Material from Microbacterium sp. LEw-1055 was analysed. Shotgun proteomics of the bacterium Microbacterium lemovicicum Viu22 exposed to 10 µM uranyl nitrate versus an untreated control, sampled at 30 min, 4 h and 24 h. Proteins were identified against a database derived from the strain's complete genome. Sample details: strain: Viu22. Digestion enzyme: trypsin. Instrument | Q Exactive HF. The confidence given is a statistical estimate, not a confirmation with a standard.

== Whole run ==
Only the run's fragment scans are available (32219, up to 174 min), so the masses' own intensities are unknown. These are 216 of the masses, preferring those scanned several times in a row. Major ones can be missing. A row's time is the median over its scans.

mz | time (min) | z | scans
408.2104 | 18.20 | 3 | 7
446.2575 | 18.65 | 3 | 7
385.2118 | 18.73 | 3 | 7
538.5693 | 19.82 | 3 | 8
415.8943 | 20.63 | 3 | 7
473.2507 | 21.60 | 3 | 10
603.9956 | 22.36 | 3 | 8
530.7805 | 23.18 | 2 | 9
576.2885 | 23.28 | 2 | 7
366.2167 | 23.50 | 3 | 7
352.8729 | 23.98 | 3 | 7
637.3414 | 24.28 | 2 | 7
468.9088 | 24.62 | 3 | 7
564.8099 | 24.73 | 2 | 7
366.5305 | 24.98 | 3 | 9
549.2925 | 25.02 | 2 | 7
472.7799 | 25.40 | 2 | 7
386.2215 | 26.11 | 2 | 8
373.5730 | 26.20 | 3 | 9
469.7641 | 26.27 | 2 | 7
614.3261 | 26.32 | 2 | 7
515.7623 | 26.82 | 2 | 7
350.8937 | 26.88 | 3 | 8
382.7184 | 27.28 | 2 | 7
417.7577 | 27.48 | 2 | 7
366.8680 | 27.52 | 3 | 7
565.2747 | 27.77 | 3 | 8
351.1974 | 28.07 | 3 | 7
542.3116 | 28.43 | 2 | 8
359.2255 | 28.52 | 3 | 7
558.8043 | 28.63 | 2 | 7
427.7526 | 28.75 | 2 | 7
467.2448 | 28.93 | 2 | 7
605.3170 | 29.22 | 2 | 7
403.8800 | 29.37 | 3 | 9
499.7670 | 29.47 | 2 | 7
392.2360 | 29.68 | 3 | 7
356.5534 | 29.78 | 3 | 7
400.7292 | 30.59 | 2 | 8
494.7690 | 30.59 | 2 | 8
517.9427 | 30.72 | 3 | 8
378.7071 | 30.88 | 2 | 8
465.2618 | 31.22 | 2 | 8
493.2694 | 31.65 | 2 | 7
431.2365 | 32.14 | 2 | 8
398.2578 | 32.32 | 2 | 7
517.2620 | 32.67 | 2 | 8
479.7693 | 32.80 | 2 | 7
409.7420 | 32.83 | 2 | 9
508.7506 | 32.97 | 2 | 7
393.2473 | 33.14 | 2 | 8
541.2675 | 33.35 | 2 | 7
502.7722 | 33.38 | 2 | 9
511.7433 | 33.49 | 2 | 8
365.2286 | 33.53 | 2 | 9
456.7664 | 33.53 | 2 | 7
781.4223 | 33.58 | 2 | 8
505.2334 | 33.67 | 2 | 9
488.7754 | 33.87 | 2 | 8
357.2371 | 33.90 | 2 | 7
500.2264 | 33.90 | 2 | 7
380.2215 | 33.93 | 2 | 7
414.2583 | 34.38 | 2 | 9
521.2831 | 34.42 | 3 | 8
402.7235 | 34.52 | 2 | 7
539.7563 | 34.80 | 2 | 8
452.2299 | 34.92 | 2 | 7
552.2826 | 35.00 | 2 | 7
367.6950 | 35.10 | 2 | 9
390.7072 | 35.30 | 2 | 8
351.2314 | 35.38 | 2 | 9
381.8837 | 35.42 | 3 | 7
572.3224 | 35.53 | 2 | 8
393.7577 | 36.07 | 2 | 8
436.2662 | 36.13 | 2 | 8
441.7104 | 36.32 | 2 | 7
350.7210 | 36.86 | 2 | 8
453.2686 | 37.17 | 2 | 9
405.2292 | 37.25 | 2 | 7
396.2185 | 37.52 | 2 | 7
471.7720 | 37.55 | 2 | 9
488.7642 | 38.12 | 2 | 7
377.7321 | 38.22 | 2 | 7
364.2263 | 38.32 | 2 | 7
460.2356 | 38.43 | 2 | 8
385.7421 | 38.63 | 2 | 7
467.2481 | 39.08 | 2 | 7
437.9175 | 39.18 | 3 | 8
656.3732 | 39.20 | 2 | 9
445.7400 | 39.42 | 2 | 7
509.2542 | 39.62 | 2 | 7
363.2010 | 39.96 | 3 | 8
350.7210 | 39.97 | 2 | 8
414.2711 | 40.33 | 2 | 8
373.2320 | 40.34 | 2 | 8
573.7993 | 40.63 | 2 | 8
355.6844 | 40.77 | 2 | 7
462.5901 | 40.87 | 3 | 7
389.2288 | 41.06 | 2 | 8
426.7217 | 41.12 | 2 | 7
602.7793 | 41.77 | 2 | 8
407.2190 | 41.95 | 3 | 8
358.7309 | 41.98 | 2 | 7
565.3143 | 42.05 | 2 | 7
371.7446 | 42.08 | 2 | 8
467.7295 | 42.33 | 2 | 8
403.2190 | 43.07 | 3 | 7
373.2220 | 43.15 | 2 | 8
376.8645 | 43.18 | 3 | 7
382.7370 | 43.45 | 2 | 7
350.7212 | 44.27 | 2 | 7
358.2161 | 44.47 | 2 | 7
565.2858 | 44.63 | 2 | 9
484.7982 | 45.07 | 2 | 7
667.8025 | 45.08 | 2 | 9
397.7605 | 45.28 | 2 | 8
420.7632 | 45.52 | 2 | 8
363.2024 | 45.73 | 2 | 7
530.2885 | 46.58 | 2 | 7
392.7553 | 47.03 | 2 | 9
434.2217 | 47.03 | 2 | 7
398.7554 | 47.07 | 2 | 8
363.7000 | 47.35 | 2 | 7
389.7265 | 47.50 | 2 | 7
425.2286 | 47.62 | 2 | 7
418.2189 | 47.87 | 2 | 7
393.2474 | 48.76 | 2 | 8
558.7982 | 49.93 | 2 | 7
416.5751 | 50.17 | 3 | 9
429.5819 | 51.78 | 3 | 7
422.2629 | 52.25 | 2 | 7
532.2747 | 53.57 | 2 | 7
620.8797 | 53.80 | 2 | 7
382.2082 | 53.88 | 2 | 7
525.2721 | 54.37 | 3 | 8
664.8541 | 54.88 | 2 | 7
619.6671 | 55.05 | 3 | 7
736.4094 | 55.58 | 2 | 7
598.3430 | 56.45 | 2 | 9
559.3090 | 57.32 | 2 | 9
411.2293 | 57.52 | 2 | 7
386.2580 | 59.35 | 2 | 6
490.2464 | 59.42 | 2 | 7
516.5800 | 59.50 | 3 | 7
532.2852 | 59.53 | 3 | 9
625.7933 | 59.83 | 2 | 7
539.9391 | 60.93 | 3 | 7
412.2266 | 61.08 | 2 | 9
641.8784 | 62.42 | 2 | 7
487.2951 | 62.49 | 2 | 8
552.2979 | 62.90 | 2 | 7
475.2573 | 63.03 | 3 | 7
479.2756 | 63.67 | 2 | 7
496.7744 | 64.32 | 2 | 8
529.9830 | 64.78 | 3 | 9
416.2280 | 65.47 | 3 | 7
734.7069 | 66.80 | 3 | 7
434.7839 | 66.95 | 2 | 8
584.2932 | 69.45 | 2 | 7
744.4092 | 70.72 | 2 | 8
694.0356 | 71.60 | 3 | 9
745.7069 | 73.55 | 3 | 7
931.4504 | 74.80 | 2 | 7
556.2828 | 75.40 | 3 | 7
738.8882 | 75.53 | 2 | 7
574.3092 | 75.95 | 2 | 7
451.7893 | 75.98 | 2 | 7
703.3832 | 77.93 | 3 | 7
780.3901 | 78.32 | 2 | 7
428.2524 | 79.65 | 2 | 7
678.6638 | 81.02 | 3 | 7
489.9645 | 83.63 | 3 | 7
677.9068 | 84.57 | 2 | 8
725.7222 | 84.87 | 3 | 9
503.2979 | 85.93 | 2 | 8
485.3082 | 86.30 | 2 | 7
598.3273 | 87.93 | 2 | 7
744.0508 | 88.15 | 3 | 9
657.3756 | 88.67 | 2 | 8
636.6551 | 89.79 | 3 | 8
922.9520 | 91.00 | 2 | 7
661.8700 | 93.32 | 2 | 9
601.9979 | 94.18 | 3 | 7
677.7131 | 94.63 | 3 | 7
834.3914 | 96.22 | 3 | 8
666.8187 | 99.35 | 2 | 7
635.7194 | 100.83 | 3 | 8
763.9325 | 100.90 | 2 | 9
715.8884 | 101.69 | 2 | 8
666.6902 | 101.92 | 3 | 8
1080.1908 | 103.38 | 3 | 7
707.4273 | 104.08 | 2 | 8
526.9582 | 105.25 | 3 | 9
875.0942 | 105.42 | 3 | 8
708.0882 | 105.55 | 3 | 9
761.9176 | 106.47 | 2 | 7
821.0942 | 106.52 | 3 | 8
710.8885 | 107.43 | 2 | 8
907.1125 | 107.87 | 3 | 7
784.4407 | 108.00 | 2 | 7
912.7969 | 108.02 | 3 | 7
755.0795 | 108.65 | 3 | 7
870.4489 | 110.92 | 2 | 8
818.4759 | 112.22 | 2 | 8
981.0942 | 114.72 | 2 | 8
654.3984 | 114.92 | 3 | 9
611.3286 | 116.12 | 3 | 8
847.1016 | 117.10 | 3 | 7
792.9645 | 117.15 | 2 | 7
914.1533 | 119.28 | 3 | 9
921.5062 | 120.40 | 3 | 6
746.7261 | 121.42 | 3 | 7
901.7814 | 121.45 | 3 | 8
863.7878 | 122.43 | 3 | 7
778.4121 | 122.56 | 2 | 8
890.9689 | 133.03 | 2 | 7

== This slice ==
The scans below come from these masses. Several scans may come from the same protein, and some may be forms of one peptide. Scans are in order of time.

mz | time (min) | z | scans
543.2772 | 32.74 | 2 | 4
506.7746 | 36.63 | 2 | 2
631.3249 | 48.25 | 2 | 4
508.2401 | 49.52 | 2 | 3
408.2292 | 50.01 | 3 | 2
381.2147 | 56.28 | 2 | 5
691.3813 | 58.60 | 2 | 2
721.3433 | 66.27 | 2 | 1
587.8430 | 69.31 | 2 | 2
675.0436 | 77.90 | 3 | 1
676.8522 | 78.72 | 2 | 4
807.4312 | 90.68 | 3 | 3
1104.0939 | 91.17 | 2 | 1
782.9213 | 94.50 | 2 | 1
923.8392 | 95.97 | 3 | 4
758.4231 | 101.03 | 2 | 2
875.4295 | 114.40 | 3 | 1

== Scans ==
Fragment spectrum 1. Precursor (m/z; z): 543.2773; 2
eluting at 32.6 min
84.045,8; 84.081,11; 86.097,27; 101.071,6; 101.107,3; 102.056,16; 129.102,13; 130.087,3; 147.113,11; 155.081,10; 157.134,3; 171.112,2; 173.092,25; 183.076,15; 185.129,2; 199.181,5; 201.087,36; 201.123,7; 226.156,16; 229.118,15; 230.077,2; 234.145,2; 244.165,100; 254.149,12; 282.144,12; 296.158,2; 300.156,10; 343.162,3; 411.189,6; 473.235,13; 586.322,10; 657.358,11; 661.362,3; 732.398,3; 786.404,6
Identified fragments:
84.045 E-H2O immonium
84.081 K-NH3 immonium
86.097 L/I immonium
101.107 K immonium
102.056 a1
129.102 y1-H2O
130.087 y1-NH3
147.113 y1
157.134 int. AL-CO
171.112 int. AV
173.092 a2
183.076 b2-H2O
185.129 int. AL
201.087 b2
201.123 int. VE-CO
226.156 y2-H2O
229.118 int. VE
230.077 int. GGD
244.165 y2
282.144 b3-H2O
300.156 b3
343.162 int. LGGD
411.189 b4-H2O
473.235 y5
586.322 y6
657.358 y7
786.404 y8
Top hit: EAVEALGGDPK
ID confidence: almost certain

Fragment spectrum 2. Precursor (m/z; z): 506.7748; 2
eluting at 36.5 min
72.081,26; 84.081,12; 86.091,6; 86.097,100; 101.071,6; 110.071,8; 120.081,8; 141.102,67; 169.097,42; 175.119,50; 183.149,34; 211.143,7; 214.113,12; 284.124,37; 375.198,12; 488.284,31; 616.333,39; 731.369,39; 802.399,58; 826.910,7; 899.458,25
Identified fragments:
86.097 L/I immonium
101.071 Q immonium
141.102 int. PA-CO
169.097 int. PA
175.119 y1
183.149 a2
211.143 b2
284.124 int. PAD
375.198 y3
488.284 y4
616.333 y5
731.369 y6
802.399 y7
899.458 y8
Top hit: LPADQLAER
ID confidence: more likely than not
Other candidates: PLADAGIEAR [less likely]

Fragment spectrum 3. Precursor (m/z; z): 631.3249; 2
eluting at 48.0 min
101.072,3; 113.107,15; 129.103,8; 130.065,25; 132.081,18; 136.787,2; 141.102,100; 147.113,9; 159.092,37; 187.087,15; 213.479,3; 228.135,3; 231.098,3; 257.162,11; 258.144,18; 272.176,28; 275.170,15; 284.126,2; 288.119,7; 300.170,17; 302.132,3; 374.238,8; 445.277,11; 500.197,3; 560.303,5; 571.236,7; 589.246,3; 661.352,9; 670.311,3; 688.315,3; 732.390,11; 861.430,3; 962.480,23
Identified fragments:
101.072 Q immonium
129.103 y1-H2O
147.113 y1
159.092 W immonium
228.135 int. VQ
231.098 int. TE
257.162 y2-H2O
258.144 y2-NH3
272.176 a2
275.170 y2
284.126 int. TEA-H2O
288.119 int. ATD
300.170 b2
302.132 int. TEA
374.238 y3
445.277 y4
560.303 y5
661.352 y6
732.390 y7
861.430 y8
962.480 y9
Top hit: IWTEATDAVQK
ID confidence: almost certain

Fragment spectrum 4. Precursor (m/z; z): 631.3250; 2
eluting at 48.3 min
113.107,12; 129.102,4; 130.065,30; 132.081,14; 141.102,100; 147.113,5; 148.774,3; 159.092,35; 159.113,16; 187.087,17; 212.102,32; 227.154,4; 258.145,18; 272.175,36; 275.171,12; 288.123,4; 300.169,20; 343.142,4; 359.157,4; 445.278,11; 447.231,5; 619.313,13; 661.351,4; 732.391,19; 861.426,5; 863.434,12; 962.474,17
The same precursor as scan 3 and at about the same time. Recurring here: scan 3's b2, y1, y2, y4, y6, y7, y8 and y9.
Identified fragments:
129.102 y1-H2O
147.113 y1
159.092 W immonium
258.145 y2-NH3
272.175 a2
275.171 y2
300.169 b2
359.157 int. ATDA
445.278 y4
661.351 y6
732.391 y7
861.426 y8
962.474 y9
Top hit: IWTEATDAVQK
ID confidence: almost certain

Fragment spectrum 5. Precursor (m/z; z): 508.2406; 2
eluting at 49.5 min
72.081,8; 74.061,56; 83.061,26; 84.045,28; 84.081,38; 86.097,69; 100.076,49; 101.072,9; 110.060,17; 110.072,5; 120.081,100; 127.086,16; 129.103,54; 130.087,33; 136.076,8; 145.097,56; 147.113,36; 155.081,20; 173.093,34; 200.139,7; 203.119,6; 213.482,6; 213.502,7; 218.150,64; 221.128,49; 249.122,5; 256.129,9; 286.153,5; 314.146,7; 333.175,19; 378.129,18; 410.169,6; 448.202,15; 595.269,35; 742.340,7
Identified fragments:
74.061 T immonium
84.081 K-NH3 immonium
120.081 F immonium
129.103 y1-H2O
130.087 y1-NH3
145.097 a2
147.113 y1
155.081 b2-H2O
173.093 b2
200.139 y2-H2O
218.150 y2
221.128 int. TF-CO
249.122 int. TF
256.129 b3-H2O
333.175 y3
378.129 int. FDD
410.169 int. FFD
448.202 y4
595.269 y5
742.340 y6
Top hit: ATTFFDDAK
ID confidence: almost certain
From: a variant or close relative of Pyridoxal 5'-phosphate synthase subunit PdxS (pdxS, A0A147ETT6, Microbacterium testaceum)

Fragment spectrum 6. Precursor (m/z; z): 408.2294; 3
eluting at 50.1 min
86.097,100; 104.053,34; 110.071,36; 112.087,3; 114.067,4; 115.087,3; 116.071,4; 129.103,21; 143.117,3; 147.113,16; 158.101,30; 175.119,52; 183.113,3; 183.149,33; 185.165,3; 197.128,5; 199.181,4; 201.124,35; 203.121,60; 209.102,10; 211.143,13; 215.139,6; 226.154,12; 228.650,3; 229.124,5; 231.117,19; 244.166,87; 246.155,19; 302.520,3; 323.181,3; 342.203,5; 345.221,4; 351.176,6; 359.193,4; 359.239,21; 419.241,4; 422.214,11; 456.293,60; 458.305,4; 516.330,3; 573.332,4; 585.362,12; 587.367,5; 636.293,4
Identified fragments:
86.097 L/I immonium
104.053 M immonium
110.071 H immonium
112.087 R-NH3 immonium
175.119 y1
183.149 int. LP-CO
197.128 int. TL-H2O
209.102 int. HA
211.143 int. LP
215.139 int. TL
228.650 y4++
246.155 y2
323.181 a4
351.176 b4
359.239 y3
422.214 b5
456.293 y4
636.293 b7-H2O
Top hit: GGVHAMTLPIAR
ID confidence: almost certain
From: Short-chain dehydrogenase (MTE01_30460, A0A4Y3QPM3, Microbacterium testaceum)

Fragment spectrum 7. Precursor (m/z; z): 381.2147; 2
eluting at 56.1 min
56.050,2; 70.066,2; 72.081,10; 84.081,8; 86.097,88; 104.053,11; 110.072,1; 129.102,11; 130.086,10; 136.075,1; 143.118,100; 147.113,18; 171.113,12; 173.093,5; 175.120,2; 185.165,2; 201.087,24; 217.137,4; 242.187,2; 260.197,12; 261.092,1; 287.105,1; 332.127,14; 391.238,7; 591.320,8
Identified fragments:
84.081 K-NH3 immonium
86.097 L/I immonium
104.053 M immonium
129.102 y1-H2O
130.086 y1-NH3
143.118 a2
147.113 y1
171.113 b2
173.093 int. AE-CO
201.087 int. AE
242.187 y2-H2O
260.197 y2
261.092 int. EM
332.127 int. AEM
391.238 y3
591.320 y5
Top hit: GLAEMLK
ID confidence: almost certain
From: Pyridoxal 5'-phosphate synthase subunit PdxS (pdxS, A0A147ETT6, Microbacterium testaceum)

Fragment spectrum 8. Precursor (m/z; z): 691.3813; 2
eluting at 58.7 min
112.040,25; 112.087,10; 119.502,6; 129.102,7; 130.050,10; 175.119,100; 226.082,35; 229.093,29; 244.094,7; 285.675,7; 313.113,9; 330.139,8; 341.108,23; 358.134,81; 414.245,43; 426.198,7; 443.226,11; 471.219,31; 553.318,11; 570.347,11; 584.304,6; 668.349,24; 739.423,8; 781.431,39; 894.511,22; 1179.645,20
Identified fragments:
112.087 R-NH3 immonium
130.050 b1
175.119 y1
226.082 b2-H2O
229.093 int. NN
244.094 b2
330.139 a3
341.108 b3-NH3
358.134 b3
414.245 y4
443.226 a4
471.219 b4
553.318 y5-NH3
570.347 y5
584.304 b5
668.349 y6-NH3
781.431 y7-NH3
894.511 y8-NH3
Top hit: [Acetyl]-SNNLLLDRPAAR
ID confidence: almost certain

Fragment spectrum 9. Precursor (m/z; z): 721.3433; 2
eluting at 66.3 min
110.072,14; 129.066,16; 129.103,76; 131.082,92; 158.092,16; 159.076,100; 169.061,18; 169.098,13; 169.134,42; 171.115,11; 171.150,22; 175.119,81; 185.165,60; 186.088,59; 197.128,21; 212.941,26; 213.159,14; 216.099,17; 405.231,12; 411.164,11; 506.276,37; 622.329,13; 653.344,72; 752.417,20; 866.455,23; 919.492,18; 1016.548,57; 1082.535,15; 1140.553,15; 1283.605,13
Identified fragments:
129.066 int. AG
131.082 a2
158.092 y1-NH3
159.076 b2
175.119 y1
216.099 b3
405.231 y3
506.276 y4
653.344 y5
752.417 y6
866.455 y7
1082.535 y9
1283.605 y12
Top hit: SAGSGSENVFTMVR
ID confidence: almost certain

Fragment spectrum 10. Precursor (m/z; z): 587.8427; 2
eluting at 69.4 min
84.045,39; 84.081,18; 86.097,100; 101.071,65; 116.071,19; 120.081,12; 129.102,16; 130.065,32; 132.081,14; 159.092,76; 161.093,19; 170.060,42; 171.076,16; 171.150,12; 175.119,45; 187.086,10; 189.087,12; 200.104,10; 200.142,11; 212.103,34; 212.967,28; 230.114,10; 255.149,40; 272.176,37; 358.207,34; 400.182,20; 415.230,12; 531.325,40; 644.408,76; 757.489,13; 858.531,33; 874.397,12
Identified fragments:
84.045 Q-NH3 immonium
86.097 L/I immonium
101.071 Q immonium
161.093 a2
171.076 b2-H2O
175.119 y1
189.087 b2
400.182 b4-H2O
531.325 y5
644.408 y6
757.489 y7
858.531 y8
Top hit: STQTILSGVIR
ID confidence: almost certain

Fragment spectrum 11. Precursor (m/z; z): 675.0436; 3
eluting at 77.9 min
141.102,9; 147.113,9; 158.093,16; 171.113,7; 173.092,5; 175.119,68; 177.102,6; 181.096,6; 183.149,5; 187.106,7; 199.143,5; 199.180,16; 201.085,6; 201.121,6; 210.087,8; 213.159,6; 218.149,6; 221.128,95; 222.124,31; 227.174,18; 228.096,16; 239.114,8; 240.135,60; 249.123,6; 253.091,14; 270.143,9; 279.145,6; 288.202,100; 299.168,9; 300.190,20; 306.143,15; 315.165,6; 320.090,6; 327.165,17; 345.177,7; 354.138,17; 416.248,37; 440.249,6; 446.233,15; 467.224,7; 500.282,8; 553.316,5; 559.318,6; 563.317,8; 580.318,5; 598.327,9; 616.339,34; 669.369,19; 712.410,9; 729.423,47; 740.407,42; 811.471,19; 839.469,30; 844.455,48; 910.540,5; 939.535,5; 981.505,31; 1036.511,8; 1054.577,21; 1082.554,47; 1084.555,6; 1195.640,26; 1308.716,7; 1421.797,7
Identified fragments:
158.093 y1-NH3
171.113 int. LG
173.092 int. AE-CO
175.119 y1
187.106 int. SV
199.180 int. LL-CO
201.085 int. AE
213.159 int. VL
227.174 int. LL
239.114 int. TH
240.135 b2-H2O
253.091 int. HD
300.190 int. SVL
315.165 b3
345.177 int. GTSV
354.138 int. THD
446.233 y4
467.224 int. ITHD
559.318 y5
598.327 y11++
616.339 y6
669.369 parent-NH3+++
729.423 y7
844.455 y8
981.505 y9
1082.554 y10
1195.640 y11
1308.716 y12
1421.797 y13
Top hit: EKGTSVLLITHDLGLAAER
ID confidence: almost certain

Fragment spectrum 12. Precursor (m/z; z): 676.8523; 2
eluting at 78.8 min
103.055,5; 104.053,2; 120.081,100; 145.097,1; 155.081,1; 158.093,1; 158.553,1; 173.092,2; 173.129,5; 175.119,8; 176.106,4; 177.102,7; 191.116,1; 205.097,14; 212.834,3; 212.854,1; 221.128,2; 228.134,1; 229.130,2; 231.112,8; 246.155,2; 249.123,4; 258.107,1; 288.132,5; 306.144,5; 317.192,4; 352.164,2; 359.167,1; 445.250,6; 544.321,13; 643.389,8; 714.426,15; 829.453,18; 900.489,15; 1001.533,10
Identified fragments:
120.081 F immonium
145.097 int. TA-CO
155.081 int. TA-H2O
158.093 y1-NH3
173.092 int. TA
175.119 y1
177.102 a2
205.097 b2
221.128 int. FT-CO
228.134 int. VQ
229.130 y2-NH3
231.112 int. FT-H2O
246.155 y2
249.123 int. FT
258.107 int. ADA
288.132 int. GFT-H2O
306.144 int. GFT
317.192 y3
352.164 b3
445.250 y4
544.321 y5
643.389 y6
714.426 y7
829.453 y8
900.489 y9
1001.533 y10
Top hit: FGFTADAVVQAAR
ID confidence: almost certain

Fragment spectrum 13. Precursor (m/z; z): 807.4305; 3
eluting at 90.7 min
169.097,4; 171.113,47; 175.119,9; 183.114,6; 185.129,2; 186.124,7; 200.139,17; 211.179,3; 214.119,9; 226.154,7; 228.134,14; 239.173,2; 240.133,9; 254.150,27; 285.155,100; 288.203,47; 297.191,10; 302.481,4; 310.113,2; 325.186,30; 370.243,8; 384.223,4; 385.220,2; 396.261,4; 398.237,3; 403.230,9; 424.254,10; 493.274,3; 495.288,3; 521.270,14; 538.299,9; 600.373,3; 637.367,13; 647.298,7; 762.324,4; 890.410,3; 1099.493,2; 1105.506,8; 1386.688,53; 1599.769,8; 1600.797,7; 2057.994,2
Identified fragments:
169.097 int. PA
171.113 b2
175.119 y1
185.129 int. AL
186.124 int. VN-CO
200.139 int. IN-CO
214.119 int. VN
228.134 int. IN
254.150 int. PGV
285.155 b3
288.203 y2
325.186 int. NLP
370.243 a4
384.223 int. VAVN
385.220 y3-H2O
398.237 b4
403.230 y3
424.254 int. PGVAV
495.288 b5
538.299 int. PGVAVN
647.298 y5
762.324 y6
890.410 y7
1105.506 y9
1386.688 y12
1599.769 y14
Top hit: GINLPGVAVNVPALSQKDEDDLR
ID confidence: almost certain

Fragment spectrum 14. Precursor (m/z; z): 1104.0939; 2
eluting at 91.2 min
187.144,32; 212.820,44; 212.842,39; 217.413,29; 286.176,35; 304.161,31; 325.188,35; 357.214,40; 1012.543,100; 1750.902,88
Identified fragments:
187.144 a2
286.176 b3
304.161 y2
357.214 b4
1012.543 y9
1750.902 y16
Top hit: TIAAVPDADVIQPGVQVIDER via the M+1 peak
ID confidence: highly likely

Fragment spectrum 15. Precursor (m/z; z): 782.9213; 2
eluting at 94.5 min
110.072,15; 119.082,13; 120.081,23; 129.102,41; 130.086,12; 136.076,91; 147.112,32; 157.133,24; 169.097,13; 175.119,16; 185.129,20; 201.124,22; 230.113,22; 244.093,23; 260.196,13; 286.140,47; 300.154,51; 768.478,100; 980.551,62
Identified fragments:
175.119 y1
286.140 b3
300.154 int. DLA
768.478 y7
980.551 y9
Top hit: GDLADIPDPALQALR
ID confidence: highly likely

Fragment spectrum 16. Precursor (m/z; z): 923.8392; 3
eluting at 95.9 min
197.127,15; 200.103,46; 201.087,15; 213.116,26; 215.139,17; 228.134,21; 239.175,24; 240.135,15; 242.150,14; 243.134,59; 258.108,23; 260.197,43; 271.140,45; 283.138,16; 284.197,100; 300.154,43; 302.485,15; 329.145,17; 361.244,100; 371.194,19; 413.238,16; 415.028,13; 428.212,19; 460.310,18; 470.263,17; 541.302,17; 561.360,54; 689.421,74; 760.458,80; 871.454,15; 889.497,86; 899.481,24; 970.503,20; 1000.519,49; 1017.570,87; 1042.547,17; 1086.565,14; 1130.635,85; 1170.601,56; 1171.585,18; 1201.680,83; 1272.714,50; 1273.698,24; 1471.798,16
Identified fragments:
197.127 int. TL-H2O
200.103 int. AQ
201.087 int. EA
215.139 int. TL
242.150 int. LQ
243.134 int. LE
258.108 int. QE
260.197 y2
271.140 int. AQA
284.197 b3
300.154 int. LEG
329.145 int. QEA
361.244 y3
371.194 int. LQE
413.238 b4
460.310 y4
470.263 b5
541.302 b6
561.360 y5
689.421 y7
760.458 y8
889.497 y9
899.481 b9
970.503 b10
1000.519 y20++
1017.570 y10
1130.635 y11
1170.601 b12
1201.680 y12
1272.714 y13
1471.798 y15
Top hit: AVLEGATKEAAEKAQAALQEAGATVTLK
ID confidence: almost certain

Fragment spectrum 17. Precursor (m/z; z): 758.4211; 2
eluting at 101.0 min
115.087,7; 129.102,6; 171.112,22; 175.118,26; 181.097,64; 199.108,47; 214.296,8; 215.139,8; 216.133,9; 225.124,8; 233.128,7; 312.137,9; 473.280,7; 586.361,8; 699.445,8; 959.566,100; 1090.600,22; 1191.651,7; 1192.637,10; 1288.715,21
Identified fragments:
171.112 int. LG
175.118 y1
181.097 int. PT-H2O
199.108 int. PT
473.280 y4
586.361 y5
699.445 y6
959.566 y8
1090.600 y9
1191.651 y10
1288.715 y11
Top hit: AGVPTMPYLLLGQR
ID confidence: almost certain

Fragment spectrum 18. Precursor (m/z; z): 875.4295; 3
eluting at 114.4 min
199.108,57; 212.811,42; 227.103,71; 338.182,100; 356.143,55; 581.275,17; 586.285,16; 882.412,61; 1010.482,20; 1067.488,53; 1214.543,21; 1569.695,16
Identified fragments:
199.108 int. PE-CO
227.103 int. PE
338.182 y2
356.143 int. PEE
581.275 y4
586.285 b7
882.412 y7
1010.482 y9
1067.488 y10
1214.543 y11
1569.695 y14
Top hit: AAGESGIIGLSVPEEFGGAGMLQDYR
ID confidence: highly likely

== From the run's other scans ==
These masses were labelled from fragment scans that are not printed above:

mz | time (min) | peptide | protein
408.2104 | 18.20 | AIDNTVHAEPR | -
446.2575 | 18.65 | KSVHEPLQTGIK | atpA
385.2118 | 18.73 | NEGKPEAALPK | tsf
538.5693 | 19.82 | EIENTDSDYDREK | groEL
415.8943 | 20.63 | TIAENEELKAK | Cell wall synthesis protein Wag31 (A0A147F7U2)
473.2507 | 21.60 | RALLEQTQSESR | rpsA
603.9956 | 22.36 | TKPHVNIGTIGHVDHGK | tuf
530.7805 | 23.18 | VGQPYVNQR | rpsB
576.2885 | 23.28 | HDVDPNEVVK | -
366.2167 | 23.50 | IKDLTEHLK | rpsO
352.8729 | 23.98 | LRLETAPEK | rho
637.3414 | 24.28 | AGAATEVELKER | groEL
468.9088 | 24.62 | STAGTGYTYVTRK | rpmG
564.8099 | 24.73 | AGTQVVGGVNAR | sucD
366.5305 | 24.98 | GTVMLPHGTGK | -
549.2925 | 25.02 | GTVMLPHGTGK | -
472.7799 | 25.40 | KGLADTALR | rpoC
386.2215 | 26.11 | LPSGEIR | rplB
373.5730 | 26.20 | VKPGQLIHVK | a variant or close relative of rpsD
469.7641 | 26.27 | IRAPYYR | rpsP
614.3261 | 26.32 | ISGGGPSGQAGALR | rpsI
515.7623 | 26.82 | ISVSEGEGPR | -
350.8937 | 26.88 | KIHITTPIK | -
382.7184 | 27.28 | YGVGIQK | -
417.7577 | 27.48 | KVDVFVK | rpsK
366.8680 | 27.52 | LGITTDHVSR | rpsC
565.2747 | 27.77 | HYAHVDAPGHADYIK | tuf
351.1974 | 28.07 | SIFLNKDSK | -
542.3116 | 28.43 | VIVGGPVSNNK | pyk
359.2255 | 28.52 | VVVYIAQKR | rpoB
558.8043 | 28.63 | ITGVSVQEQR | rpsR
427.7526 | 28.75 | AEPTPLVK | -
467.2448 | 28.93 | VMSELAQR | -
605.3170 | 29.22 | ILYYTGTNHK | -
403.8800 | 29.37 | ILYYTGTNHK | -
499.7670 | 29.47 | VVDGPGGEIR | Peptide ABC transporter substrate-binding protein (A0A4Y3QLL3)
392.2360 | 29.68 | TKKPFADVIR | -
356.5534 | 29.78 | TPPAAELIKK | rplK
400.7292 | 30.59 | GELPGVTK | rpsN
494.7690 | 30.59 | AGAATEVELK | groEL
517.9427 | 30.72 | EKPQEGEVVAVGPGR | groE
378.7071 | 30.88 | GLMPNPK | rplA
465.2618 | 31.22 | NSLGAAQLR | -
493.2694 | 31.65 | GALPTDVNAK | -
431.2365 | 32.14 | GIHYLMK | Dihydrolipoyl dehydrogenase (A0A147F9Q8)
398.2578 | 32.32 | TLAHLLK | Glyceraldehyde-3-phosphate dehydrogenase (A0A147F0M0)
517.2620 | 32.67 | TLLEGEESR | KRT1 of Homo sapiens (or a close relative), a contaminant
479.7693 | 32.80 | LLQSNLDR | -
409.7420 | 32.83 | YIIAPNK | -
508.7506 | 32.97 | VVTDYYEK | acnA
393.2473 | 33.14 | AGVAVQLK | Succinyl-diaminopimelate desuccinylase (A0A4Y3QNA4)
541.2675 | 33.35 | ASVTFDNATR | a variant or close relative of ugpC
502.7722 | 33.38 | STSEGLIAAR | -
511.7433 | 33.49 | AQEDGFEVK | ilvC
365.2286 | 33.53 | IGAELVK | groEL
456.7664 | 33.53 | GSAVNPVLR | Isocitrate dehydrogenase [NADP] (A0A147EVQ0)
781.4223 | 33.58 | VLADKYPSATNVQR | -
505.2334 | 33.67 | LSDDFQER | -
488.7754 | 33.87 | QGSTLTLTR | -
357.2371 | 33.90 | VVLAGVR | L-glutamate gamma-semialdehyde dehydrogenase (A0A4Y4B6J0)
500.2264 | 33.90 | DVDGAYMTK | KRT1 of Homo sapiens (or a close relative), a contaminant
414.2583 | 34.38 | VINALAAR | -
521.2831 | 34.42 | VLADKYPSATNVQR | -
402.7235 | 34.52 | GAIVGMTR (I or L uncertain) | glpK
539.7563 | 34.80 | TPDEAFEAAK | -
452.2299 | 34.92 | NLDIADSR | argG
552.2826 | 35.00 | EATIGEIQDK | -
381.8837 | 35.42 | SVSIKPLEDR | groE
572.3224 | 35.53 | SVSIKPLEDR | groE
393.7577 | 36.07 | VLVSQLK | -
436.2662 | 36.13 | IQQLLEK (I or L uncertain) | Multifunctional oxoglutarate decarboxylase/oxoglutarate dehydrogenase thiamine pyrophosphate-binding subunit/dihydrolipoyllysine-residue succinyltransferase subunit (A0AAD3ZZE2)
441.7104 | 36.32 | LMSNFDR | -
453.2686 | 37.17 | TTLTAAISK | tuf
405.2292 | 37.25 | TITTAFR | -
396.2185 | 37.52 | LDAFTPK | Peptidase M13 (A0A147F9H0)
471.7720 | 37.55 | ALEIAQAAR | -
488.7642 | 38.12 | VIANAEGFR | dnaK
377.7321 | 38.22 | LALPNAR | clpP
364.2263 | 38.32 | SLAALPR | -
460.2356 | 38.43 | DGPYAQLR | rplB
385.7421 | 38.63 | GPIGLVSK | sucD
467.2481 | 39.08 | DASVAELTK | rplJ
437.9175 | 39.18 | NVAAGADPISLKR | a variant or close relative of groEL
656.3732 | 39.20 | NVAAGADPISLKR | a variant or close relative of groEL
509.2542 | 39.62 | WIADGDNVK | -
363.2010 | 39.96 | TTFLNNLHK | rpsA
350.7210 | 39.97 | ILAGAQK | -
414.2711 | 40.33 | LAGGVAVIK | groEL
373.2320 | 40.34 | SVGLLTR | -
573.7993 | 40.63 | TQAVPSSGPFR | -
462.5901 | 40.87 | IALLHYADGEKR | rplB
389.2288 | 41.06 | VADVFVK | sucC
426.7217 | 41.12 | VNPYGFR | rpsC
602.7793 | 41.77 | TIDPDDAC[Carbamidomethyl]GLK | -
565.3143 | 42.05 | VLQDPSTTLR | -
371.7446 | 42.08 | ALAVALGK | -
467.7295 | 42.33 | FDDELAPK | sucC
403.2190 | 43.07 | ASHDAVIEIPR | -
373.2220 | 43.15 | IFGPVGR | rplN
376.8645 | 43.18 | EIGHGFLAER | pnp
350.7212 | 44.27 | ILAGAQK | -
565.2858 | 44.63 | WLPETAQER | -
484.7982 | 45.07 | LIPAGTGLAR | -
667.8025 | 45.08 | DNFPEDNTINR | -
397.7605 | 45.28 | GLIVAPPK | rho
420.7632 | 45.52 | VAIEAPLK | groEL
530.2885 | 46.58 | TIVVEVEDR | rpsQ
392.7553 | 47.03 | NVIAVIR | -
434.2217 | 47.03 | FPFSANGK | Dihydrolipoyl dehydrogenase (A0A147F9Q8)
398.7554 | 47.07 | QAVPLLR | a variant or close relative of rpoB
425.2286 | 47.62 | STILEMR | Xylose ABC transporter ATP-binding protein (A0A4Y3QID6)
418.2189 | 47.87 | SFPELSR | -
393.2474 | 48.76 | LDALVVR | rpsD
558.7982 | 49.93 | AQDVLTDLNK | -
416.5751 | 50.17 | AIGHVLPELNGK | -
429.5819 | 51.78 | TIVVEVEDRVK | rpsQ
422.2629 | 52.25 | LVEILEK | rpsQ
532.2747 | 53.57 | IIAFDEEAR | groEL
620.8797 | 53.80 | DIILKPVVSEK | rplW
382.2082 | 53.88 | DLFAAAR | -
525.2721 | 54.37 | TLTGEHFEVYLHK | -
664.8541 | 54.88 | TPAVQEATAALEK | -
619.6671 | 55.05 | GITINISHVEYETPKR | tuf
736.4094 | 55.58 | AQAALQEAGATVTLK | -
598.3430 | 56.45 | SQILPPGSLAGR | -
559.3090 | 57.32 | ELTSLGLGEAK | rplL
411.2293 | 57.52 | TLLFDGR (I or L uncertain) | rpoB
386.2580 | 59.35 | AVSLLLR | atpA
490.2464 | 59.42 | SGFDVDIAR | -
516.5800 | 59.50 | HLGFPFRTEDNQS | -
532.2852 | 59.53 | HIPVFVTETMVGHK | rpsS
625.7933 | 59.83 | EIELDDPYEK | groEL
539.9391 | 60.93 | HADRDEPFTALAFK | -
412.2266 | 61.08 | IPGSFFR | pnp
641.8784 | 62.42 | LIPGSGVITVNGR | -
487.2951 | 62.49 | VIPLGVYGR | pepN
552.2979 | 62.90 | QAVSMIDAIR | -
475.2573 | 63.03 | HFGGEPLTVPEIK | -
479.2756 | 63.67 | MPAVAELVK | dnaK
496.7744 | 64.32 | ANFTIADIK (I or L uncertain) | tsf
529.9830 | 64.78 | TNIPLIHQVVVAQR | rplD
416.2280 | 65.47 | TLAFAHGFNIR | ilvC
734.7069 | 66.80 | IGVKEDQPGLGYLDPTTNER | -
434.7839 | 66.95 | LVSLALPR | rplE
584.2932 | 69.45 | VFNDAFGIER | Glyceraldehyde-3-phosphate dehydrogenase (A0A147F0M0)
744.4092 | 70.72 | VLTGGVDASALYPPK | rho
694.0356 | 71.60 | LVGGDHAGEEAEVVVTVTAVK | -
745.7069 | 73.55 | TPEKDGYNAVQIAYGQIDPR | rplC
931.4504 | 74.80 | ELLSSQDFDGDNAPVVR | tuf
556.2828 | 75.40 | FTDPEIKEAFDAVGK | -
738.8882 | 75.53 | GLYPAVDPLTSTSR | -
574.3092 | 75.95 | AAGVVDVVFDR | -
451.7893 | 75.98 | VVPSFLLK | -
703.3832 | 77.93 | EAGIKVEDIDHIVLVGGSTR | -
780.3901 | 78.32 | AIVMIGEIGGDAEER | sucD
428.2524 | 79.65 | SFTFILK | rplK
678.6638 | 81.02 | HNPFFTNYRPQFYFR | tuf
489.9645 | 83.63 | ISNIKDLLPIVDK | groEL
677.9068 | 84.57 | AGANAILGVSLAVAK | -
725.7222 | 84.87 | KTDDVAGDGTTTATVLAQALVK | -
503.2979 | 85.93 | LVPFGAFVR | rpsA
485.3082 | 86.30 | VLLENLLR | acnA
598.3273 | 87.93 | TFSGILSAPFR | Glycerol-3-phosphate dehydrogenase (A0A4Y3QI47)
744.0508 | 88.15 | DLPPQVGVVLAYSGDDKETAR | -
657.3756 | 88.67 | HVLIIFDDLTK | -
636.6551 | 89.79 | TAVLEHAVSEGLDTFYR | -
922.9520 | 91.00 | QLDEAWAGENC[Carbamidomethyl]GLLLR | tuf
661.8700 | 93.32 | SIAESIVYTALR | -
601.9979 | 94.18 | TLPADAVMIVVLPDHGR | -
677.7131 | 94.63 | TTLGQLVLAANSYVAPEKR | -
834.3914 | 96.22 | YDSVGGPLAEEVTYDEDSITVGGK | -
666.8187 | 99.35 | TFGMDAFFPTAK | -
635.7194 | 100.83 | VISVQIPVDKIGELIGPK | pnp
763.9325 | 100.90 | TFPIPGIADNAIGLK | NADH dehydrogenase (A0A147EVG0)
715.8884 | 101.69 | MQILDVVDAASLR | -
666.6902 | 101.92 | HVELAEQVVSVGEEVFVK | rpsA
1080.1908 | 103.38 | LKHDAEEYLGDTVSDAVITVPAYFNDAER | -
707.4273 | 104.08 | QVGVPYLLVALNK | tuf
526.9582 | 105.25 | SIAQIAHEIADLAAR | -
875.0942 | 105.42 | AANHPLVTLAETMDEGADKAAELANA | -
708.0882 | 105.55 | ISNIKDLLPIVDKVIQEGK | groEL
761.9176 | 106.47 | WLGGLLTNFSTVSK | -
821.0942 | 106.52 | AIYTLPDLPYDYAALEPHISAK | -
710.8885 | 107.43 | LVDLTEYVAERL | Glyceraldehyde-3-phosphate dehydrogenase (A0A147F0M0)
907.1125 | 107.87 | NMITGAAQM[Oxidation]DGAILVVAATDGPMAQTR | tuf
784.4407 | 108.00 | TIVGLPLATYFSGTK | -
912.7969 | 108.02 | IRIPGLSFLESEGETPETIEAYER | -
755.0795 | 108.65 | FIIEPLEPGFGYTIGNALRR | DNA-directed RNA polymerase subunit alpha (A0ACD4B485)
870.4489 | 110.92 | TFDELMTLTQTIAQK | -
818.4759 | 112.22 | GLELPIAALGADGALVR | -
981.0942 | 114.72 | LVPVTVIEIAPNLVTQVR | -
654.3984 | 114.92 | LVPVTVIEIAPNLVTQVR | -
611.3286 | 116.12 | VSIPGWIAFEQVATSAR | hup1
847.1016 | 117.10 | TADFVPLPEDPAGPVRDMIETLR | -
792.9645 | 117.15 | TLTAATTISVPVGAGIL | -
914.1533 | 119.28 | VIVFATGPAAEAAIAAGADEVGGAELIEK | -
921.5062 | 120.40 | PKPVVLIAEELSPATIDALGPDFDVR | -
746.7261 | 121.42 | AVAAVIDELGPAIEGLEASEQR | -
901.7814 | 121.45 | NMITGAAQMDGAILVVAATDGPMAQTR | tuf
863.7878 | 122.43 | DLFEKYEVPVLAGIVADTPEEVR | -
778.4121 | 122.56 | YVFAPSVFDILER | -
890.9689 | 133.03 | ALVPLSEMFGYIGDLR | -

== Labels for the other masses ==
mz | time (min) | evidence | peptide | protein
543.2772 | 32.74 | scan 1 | EAVEALGGDPK | -
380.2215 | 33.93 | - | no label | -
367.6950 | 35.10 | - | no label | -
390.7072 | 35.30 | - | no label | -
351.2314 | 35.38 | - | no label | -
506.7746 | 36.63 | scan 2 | LPADQLAER (uncertain) | -
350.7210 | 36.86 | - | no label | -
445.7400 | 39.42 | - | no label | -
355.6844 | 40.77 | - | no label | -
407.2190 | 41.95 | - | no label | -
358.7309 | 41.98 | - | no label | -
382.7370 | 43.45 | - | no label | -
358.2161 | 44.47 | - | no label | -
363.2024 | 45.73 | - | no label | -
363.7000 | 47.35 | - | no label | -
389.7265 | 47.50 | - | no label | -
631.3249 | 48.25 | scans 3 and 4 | IWTEATDAVQK | -
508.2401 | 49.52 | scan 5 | ATTFFDDAK | a variant or close relative of pdxS
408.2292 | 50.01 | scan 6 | GGVHAMTLPIAR | Short-chain dehydrogenase (A0A4Y3QPM3)
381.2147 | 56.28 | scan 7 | GLAEMLK | pdxS
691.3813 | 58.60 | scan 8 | [Acetyl]-SNNLLLDRPAAR | -
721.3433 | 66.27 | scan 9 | SAGSGSENVFTMVR | -
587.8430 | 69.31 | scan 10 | STQTILSGVIR | -
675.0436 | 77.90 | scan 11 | EKGTSVLLITHDLGLAAER | -
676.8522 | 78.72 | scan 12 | FGFTADAVVQAAR | -
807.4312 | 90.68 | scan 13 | GINLPGVAVNVPALSQKDEDDLR | -
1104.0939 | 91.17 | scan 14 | TIAAVPDADVIQPGVQVIDER via the M+1 peak | -
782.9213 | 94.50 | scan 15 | GDLADIPDPALQALR | -
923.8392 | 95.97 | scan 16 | AVLEGATKEAAEKAQAALQEAGATVTLK | -
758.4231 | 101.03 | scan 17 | AGVPTMPYLLLGQR | -
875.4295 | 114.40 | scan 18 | AAGESGIIGLSVPEEFGGAGMLQDYR | -

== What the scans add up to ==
- Scans 5 and 7: 2 peptides of Pyridoxal 5'-phosphate synthase subunit PdxS (pdxS, A0A147ETT6, Microbacterium testaceum) or of its close relatives.